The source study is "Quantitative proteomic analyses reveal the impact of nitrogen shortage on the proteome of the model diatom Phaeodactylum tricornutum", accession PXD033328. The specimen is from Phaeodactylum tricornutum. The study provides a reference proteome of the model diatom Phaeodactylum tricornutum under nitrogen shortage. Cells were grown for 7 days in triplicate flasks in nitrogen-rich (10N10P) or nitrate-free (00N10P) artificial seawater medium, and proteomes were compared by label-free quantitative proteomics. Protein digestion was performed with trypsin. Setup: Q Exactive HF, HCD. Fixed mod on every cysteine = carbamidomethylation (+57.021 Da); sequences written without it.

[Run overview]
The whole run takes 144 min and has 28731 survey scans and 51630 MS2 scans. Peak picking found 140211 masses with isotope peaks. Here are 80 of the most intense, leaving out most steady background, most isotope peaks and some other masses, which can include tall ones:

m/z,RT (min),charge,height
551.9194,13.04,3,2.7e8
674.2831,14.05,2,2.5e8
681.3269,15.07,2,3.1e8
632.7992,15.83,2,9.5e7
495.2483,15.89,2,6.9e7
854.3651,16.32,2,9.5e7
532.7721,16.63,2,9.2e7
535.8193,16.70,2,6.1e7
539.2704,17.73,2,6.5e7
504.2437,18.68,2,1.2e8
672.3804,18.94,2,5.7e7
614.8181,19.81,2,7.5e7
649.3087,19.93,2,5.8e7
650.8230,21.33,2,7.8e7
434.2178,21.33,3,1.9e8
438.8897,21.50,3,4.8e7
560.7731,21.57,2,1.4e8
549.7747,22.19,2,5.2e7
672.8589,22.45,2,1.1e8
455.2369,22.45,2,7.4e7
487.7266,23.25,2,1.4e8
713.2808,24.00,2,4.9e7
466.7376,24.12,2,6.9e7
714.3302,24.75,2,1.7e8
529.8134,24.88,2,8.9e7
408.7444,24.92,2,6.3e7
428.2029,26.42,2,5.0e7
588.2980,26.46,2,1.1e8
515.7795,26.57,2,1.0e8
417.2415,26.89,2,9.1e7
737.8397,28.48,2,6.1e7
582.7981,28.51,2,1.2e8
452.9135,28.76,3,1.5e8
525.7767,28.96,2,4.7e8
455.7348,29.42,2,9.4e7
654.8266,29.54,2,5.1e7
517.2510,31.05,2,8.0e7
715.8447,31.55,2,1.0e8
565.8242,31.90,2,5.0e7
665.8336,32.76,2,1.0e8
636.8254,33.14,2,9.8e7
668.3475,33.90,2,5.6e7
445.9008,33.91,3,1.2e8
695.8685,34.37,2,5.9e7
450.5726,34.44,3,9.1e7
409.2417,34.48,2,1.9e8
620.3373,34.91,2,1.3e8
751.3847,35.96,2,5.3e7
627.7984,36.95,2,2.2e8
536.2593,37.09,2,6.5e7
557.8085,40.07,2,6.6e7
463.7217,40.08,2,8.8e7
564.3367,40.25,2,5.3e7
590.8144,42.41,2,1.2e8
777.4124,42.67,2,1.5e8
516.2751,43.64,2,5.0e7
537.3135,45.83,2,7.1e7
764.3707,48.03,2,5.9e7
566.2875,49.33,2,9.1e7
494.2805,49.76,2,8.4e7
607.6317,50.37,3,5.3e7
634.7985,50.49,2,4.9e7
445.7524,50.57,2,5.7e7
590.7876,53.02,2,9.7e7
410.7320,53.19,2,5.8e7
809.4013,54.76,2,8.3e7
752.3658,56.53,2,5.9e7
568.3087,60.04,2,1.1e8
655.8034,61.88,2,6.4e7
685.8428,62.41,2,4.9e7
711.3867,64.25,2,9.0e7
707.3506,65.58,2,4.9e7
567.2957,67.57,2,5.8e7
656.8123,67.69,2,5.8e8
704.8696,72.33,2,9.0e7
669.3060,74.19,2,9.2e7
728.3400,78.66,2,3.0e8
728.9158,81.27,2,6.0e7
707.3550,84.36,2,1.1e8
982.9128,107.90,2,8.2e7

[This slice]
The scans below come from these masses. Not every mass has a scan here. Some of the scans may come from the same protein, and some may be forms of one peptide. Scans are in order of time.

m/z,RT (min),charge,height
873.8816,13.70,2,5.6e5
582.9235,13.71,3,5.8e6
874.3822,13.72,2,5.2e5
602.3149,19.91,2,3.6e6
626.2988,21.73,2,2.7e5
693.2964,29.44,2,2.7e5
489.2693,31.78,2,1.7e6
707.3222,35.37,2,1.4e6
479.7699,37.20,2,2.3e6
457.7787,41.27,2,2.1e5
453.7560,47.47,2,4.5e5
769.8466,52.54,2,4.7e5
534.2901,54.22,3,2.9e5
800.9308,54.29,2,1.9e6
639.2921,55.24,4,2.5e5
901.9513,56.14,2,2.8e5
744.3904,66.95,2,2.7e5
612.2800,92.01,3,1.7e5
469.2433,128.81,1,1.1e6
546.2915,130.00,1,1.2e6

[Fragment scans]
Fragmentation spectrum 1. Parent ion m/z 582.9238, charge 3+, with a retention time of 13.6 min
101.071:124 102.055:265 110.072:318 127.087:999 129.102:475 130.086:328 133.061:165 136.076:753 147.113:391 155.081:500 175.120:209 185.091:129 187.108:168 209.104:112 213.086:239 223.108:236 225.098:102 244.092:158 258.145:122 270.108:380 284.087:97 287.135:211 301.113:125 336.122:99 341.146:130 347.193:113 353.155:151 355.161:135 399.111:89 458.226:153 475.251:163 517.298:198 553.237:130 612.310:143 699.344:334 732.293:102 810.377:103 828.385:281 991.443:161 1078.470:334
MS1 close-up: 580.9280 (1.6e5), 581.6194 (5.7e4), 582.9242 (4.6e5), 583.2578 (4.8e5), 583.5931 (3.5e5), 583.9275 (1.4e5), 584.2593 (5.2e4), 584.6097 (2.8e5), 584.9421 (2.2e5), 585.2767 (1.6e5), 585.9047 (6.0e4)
Peak identities: 147.113: y1 +K, 347.193: y3 +AE, 475.251: y4 +Q, 612.310: y5 +H, 699.344: y6 +S, 828.385: y7 +E, 991.443: y8 +Y, 1078.470: y9 +S, 155.081: b2 +GP, 270.108: b3 +D, 129.102: y1-H2O, 130.086: y1-NH3, 258.145: y2-H2O, 458.226: y4-NH3, 810.377: y7-H2O, 127.087: a2, 185.091: internal PD-CO, 187.108: internal VS, 213.086: internal PD, 225.098: internal SH, 244.092: internal DQ, 301.113: internal DQG, 341.146: internal PDQ, 353.155: internal SHQ, 101.071: immonium Q, 102.055: immonium E, 110.072: immonium H, 136.076: immonium Y
Match: GPDQGDVSYESHQAEK
Posterior probability: 99%

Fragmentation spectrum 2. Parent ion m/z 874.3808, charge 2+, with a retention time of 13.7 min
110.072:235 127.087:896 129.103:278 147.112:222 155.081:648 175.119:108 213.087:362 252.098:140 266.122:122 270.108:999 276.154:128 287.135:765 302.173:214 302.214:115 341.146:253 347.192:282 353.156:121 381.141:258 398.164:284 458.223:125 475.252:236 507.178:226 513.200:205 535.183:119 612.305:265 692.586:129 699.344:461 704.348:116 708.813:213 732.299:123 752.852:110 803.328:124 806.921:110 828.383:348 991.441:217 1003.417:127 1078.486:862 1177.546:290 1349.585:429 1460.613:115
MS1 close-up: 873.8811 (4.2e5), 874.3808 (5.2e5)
Peak identities: 147.112: y1 +K, 276.154: y2 +E, 347.192: y3 +A, 475.252: y4 +Q, 612.305: y5 +H, 699.344: y6 +S, 828.383: y7 +E, 991.441: y8 +Y, 1078.486: y9 +S, 1177.546: y10 +V, 1349.585: y12 +GD, 155.081: b2 +GP, 270.108: b3 +D, 398.164: b4 +Q, 129.103: y1-H2O, 458.223: y4-NH3, 1460.613: y13-NH3, 252.098: b3-H2O, 381.141: b4-NH3, 127.087: a2, 213.087: internal PD, 266.122: internal HQ, 341.146: internal PDQ, 353.156: internal SHQ, 110.072: immonium H
Match: GPDQGDVSYESHQAEK as its M+1 isotope
Posterior probability: 99%

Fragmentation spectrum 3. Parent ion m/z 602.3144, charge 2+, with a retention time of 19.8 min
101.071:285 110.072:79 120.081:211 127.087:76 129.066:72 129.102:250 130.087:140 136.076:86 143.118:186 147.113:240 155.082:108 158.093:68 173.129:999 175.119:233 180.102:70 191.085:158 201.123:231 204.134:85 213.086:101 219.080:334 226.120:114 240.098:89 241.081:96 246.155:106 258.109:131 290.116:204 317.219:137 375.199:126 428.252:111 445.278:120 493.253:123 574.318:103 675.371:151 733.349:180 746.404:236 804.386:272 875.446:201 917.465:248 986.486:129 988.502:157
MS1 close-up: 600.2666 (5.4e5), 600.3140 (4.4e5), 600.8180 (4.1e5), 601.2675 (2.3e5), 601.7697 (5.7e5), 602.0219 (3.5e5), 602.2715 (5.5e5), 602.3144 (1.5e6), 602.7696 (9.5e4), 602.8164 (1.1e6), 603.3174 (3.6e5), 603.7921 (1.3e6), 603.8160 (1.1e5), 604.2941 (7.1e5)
Peak identities: 147.113: y1 +K, 317.219: y3 +GI, 445.278: y4 +Q, 574.318: y5 +E, 675.371: y6 +T, 746.404: y7 +A, 875.446: y8 +E, 201.123: b2 +SL, 129.102: y1-H2O, 130.087: y1-NH3, 428.252: y4-NH3, 986.486: y9-NH3, 493.253: y9-H2O++, 173.129: a2, 240.098: internal QE-H2O, 258.109: internal QE, 101.071: immonium Q
Match: SLQEATEQGIK
Posterior probability: 99%

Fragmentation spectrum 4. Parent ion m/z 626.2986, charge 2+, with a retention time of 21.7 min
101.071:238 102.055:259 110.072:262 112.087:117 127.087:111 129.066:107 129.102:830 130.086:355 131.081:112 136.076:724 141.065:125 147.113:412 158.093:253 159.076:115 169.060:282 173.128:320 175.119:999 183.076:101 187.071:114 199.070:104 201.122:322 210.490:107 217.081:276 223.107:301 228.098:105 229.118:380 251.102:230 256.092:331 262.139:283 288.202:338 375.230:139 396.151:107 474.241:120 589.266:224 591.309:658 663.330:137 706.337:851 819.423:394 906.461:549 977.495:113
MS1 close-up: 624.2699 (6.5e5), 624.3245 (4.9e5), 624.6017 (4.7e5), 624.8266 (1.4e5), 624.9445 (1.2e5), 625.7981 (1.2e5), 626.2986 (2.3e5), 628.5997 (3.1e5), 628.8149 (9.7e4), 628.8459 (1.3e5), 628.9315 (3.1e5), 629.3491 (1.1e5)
Peak identities: 175.119: y1 +R, 288.202: y2 +L, 375.230: y3 +S, 591.309: y5 +SE, 706.337: y6 +D, 819.423: y7 +L, 906.461: y8 +S, 977.495: y9 +A, 187.071: b2 +EG, 158.093: y1-NH3, 169.060: b2-H2O, 256.092: b3-H2O, 102.055: a1, 159.076: a2, 173.128: internal SL-CO, 199.070: internal SE-H2O, 201.122: internal SL, 217.081: internal SE, 229.118: internal LD, 112.087: immonium R-NH3
Match: EGSASLDSESLR as its M+1 isotope
Posterior probability: 99%

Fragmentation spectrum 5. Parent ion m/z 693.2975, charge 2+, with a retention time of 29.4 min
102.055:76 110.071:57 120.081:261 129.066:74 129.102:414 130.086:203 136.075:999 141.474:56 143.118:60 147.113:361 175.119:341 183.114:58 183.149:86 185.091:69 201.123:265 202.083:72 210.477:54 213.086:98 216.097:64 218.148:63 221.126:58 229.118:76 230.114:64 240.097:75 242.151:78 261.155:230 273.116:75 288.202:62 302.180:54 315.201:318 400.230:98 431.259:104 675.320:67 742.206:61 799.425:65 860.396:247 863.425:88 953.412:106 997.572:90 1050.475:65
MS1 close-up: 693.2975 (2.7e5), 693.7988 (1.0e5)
Peak identities: 147.113: y1 +K, 261.155: y3 +GG, 431.259: y5 +GL, 675.320: y7 +EN(+0.98), 953.412: y9 +DY, 1050.475: y10 +P, 129.102: y1-H2O, 130.086: y1-NH3, 102.055: immonium E, 136.075: immonium Y
Match: YGDPDYEN(+0.98)GLGGK
Posterior probability: 95%

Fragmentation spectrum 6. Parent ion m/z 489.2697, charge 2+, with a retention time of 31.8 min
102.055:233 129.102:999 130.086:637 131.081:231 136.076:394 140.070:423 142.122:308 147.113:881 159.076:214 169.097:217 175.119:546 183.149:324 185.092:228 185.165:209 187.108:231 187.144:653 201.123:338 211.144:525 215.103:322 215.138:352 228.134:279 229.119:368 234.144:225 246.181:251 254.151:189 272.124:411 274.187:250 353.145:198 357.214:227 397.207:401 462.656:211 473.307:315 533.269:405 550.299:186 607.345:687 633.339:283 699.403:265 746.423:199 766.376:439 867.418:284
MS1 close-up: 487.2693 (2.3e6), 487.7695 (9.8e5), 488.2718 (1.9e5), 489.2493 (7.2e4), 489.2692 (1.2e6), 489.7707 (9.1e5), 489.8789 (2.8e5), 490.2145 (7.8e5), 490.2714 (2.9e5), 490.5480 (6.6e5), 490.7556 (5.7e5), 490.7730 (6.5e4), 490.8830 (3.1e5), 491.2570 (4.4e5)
Peak identities: 147.113: y1 +K, 234.144: y2 +S, 397.207: y3 +Y, 607.345: y5 +PL, 215.103: b2 +VD, 272.124: b3 +G, 129.102: y1-H2O, 130.086: y1-NH3, 187.108: a2, 254.151: internal GVP, 136.076: immonium Y
Match: VDGVPLYSK
Posterior probability: 95%

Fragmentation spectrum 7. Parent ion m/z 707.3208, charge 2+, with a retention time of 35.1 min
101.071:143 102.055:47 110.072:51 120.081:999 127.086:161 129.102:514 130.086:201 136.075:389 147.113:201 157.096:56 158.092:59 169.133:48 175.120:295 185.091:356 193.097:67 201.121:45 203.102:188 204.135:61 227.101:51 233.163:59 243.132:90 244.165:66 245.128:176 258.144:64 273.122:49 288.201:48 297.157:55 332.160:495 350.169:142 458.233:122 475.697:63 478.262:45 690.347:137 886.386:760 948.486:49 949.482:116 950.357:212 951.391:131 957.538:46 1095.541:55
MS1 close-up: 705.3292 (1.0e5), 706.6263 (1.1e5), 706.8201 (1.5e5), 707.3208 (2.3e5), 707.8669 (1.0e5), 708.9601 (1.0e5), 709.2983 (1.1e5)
Peak identities: 175.120: y1 +R, 475.697: y8++, 203.102: b2 +TT, 350.169: b3 +F, 158.092: y1-NH3, 458.233: y4-CH4SO, 886.386: y8-CH4SO, 185.091: b2-H2O, 332.160: b3-H2O, 102.055: immonium E, 120.081: immonium F
Match: TTFLPSEDEM(+15.99)AR as its M+1 isotope
Posterior probability: 60%

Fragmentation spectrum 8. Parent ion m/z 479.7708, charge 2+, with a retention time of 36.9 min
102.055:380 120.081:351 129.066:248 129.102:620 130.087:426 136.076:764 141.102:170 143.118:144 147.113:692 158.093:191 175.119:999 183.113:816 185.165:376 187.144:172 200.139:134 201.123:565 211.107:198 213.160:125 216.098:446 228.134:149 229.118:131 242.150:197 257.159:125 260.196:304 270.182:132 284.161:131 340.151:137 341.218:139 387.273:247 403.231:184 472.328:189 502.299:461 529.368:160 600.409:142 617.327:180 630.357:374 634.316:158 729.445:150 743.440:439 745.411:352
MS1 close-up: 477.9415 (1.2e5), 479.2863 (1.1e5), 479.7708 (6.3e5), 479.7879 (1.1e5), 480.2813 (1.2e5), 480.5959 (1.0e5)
Peak identities: 175.119: y1 +R, 387.273: y3 +IV, 502.299: y4 +D, 630.357: y5 +Q, 743.440: y6 +L, 216.098: b2 +TN, 158.093: y1-NH3, 257.159: y2-NH3
Match: TNLQDIVR
Posterior probability: 99%

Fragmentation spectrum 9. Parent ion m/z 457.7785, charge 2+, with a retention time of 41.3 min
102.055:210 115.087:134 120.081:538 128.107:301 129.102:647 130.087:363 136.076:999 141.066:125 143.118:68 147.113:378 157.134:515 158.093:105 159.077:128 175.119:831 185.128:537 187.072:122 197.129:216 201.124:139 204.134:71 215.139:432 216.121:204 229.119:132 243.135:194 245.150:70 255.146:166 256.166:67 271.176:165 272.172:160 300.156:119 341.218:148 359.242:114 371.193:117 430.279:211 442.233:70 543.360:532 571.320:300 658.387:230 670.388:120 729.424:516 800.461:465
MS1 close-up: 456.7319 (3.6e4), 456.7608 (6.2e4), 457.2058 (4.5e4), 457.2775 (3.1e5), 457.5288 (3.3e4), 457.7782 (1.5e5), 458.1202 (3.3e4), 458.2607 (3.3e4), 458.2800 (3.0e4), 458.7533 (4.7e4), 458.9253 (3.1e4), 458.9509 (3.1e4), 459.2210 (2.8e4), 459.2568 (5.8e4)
Peak identities: 175.119: y1 +R, 359.242: y3 +AI, 430.279: y4 +A, 543.360: y5 +L, 658.387: y6 +D, 729.424: y7 +A, 800.461: y8 +A, 185.128: b2 +IA, 256.166: b3 +A, 371.193: b4 +D, 158.093: y1-NH3, 271.176: y2-NH3, 157.134: a2, 159.077: internal AD-CO, 187.072: internal AD, 201.124: internal DL-CO, 229.119: internal DL, 300.156: internal ADL
Match: IAADLAAIR as its M+1 isotope
Posterior probability: 99%

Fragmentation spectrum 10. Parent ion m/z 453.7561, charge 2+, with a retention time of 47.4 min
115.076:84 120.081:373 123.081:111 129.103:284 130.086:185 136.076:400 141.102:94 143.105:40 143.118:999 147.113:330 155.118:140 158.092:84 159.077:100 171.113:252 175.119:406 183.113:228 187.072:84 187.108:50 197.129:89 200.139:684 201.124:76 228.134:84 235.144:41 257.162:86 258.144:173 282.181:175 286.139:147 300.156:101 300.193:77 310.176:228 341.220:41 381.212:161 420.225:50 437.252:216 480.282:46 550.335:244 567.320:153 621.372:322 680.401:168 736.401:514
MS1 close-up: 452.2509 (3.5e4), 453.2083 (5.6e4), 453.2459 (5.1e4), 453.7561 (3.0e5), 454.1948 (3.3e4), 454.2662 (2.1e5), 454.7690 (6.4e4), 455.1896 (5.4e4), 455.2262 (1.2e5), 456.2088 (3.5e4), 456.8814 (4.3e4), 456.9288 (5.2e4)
Peak identities: 175.119: y1 +R, 437.252: y3 +YV, 550.335: y4 +L, 621.372: y5 +A, 736.401: y6 +D, 171.113: b2 +GL, 286.139: b3 +D, 158.092: y1-NH3, 257.162: y2-NH3, 420.225: y3-NH3, 143.118: a2, 258.144: a3, 159.077: internal DA-CO, 187.072: internal DA, 300.156: internal LDA, 136.076: immonium Y
Match: GLDALYVR
Posterior probability: 99%

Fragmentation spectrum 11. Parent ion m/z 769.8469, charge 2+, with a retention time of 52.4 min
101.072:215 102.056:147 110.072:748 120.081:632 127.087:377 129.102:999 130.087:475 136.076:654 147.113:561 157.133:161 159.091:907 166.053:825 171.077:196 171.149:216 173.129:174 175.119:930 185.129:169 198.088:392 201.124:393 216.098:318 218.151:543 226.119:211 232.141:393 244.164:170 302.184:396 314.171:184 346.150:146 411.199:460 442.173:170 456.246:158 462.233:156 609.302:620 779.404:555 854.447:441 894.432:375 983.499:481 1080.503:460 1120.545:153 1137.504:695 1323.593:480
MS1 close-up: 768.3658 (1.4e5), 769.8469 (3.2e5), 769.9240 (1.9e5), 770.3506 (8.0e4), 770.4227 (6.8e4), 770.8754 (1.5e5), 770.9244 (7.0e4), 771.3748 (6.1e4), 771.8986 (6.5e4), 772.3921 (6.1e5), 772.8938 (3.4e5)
Peak identities: 175.119: y1 +R, 232.141: y2 +G, 462.233: y4 +TE, 609.302: y5 +F, 779.404: y7 +AV, 894.432: y8 +D, 1080.503: y10 +GE, 1137.504: y11 +G, 1323.593: y12 +W, 216.098: b2 +QS, 198.088: b2-H2O, 442.173: b4-NH3, 101.072: a1, 102.056: immonium E, 120.081: immonium F, 159.091: immonium W
Match: QSWGGEDAVFTEGR
Posterior probability: 99%

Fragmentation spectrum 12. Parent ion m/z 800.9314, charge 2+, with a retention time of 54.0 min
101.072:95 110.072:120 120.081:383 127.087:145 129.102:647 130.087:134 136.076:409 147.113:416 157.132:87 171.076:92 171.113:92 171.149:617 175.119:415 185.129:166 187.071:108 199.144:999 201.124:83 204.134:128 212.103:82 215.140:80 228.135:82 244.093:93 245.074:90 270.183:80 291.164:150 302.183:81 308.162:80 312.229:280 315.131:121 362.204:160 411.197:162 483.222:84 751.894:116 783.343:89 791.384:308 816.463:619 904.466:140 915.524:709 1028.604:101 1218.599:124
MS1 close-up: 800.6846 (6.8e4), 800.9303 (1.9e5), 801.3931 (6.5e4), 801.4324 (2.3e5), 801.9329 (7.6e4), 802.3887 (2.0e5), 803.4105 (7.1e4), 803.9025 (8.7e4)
Peak identities: 147.113: y1 +K, 204.134: y2 +G, 291.164: y3 +S, 362.204: y4 +A, 791.384: y8, 904.466: y9 +I, 1218.599: y12 +ADQ, 199.144: b2 +VV, 312.229: b3 +I, 129.102: y1-H2O, 130.087: y1-NH3, 171.149: a2, 315.131: internal ADQ, 101.072: immonium Q
Match: VVIAADQISDNLASGK
Posterior probability: 99%

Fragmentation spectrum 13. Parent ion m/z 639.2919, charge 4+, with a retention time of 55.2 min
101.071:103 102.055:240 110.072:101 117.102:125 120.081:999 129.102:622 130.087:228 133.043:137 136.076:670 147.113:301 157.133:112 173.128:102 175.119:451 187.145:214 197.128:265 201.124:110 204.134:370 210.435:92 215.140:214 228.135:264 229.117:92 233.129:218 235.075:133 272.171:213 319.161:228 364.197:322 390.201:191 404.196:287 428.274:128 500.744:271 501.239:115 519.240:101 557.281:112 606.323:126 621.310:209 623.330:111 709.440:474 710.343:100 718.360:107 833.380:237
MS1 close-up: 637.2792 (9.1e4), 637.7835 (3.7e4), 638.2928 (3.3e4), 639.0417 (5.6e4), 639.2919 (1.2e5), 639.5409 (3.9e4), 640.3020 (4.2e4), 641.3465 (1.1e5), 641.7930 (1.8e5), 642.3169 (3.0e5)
Peak identities: 175.119: y1 +R, 272.171: y2 +P, 428.274: y3 +R, 364.197: y6++ +SPD, 500.744: y9++ +SAD, 557.281: y10++ +L, 621.310: y11++ +Q, 623.330: y5-NH3, 102.055: a1, 215.140: a2, 173.128: internal IS-CO, 201.124: internal IS, 101.071: immonium Q, 110.072: immonium H, 120.081: immonium F, 133.043: immonium C(cam), 136.076: immonium Y
Match: EISHYFDCPYQLSADSPDRPR as its M+1 isotope
Posterior probability: 90%

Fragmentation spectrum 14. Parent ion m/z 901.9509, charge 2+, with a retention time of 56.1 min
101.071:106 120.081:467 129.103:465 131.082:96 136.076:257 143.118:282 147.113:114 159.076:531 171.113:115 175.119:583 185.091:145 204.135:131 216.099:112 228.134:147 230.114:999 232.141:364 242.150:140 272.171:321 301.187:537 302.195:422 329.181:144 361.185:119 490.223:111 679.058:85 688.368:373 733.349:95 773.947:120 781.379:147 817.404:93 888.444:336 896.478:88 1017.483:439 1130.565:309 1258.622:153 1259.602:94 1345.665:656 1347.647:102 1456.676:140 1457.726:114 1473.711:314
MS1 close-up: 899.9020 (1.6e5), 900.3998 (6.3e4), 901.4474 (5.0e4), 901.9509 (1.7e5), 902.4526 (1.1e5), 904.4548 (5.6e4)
Peak identities: 175.119: y1 +R, 232.141: y2 +G, 361.185: y3 +E, 490.223: y4 +E, 688.368: y6 +VV, 817.404: y7 +E, 888.444: y8 +A, 1017.483: y9 +E, 1130.565: y10 +L, 1258.622: y11 +Q, 1345.665: y12 +S, 1473.711: y13 +Q, 159.076: b2 +SA, 230.114: b3 +A, 329.181: b4 +V, 1456.676: y13-NH3, 131.082: a2, 301.187: a4, 143.118: internal AV-CO, 171.113: internal AV, 216.099: internal QS, 228.134: internal VQ, 242.150: internal QL, 101.071: immonium Q
Match: SAAVQSQLEAEVVEEGR as its M+1 isotope
Posterior probability: 99%

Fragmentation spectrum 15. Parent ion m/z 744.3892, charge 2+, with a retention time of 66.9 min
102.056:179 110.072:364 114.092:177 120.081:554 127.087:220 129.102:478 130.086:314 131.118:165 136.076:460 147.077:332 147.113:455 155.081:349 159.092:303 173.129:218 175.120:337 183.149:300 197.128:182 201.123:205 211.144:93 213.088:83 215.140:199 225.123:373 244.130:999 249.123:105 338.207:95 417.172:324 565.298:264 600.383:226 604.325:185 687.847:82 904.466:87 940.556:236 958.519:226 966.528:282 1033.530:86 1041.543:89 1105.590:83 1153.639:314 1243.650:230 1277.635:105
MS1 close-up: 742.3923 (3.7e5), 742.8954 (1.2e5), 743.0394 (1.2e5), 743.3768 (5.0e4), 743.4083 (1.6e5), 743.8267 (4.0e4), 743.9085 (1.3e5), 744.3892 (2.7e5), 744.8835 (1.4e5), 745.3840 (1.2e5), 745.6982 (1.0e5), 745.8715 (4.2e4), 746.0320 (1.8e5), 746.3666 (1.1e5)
Peak identities: 147.113: y1 +K, 604.325: y6, 958.519: y10, 1277.635: y13 +GFD, 687.847: y14++ +P, 211.144: b2 +IP, 129.102: y1-H2O, 130.086: y1-NH3, 183.149: a2, 120.081: immonium F
Match: IPGFDGPTVDASALK
Posterior probability: 90%

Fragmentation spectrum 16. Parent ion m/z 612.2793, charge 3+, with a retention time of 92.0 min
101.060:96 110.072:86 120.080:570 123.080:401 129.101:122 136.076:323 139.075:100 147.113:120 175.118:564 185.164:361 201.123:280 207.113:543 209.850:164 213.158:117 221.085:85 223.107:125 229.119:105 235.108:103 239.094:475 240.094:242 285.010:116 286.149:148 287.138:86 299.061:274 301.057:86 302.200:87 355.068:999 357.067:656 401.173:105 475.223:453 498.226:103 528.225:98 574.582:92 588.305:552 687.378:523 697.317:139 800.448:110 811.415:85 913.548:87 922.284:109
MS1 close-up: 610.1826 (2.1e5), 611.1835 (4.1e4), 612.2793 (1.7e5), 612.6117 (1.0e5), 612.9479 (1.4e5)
Peak identities: no assignments
Match: not identified

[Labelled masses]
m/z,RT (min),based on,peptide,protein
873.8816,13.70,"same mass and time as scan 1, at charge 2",GPDQGDVSYESHQAEK,Aminotransferase class I/classII large domain-containing protein (B7FUH0)
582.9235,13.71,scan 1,GPDQGDVSYESHQAEK,Aminotransferase class I/classII large domain-containing protein (B7FUH0)
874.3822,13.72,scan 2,GPDQGDVSYESHQAEK as its M+1 isotope,Aminotransferase class I/classII large domain-containing protein (B7FUH0)
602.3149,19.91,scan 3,SLQEATEQGIK,Aminotransferase class I/classII large domain-containing protein (B7FUH0)
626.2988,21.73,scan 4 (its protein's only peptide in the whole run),EGSASLDSESLR as its M+1 isotope,Uncharacterized protein (A0A8J9X4E1) (rests on one peptide)
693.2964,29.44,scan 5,YGDPDYEN(+0.98)GLGGK,Protein phosphatase (A0A8J9XA82)
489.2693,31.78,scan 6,VDGVPLYSK,Protein phosphatase (A0A8J9XA82)
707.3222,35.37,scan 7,TTFLPSEDEM(+15.99)AR as its M+1 isotope (uncertain),"Aminotransferase class I/classII large domain-containing protein (B7FUH0), if the peptide is right"
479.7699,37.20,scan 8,TNLQDIVR,Aminotransferase class I/classII large domain-containing protein (B7FUH0)
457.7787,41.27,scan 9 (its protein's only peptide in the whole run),IAADLAAIR as its M+1 isotope,Uncharacterized protein (B7FPX0) (rests on one peptide)
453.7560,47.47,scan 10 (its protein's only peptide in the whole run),GLDALYVR,30S ribosomal protein S15 (B7FR18) (rests on one peptide)
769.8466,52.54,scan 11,QSWGGEDAVFTEGR,Protein phosphatase (A0A8J9XA82)
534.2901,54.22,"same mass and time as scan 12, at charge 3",VVIAADQISDNLASGK,Aminotransferase class I/classII large domain-containing protein (B7FUH0)
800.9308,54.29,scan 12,VVIAADQISDNLASGK,Aminotransferase class I/classII large domain-containing protein (B7FUH0)
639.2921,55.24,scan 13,EISHYFDCPYQLSADSPDRPR as its M+1 isotope,Protein phosphatase (A0A8J9XA82)
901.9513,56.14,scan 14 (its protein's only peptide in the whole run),SAAVQSQLEAEVVEEGR as its M+1 isotope,Uncharacterized protein (B7FPX0) (rests on one peptide)
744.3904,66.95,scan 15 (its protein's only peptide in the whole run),IPGFDGPTVDASALK,Uncharacterized protein (A0A8J9X4E1) (rests on one peptide)
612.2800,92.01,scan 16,not assigned,-
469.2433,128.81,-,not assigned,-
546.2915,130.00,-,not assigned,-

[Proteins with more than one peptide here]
- Scans 1, 2, 3, 8 and 12: 4 peptides of Aminotransferase class I/classII large domain-containing protein (PHATRDRAFT_34010, B7FUH0). These scans cover residues 16-31, 202-212, 232-239 and 343-358 of its 475 residues. Scan 7 may belong here too.
- Scans 4 and 15: 2 peptides of Uncharacterized protein (PTTT1_LOCUS10955, A0A8J9X4E1). These scans cover residues 47-58 and 420-434 of its 562 residues.
- Scans 5, 6, 11 and 13: 4 peptides of Protein phosphatase (PTTT1_LOCUS52620, A0A8J9XA82). These scans cover residues 16-29, 43-51, 131-151 and 224-236 of its 248 residues.
- Scans 9 and 14: 2 peptides of Uncharacterized protein (PHATRDRAFT_31991, B7FPX0). These scans cover residues 157-182 of its 269 residues.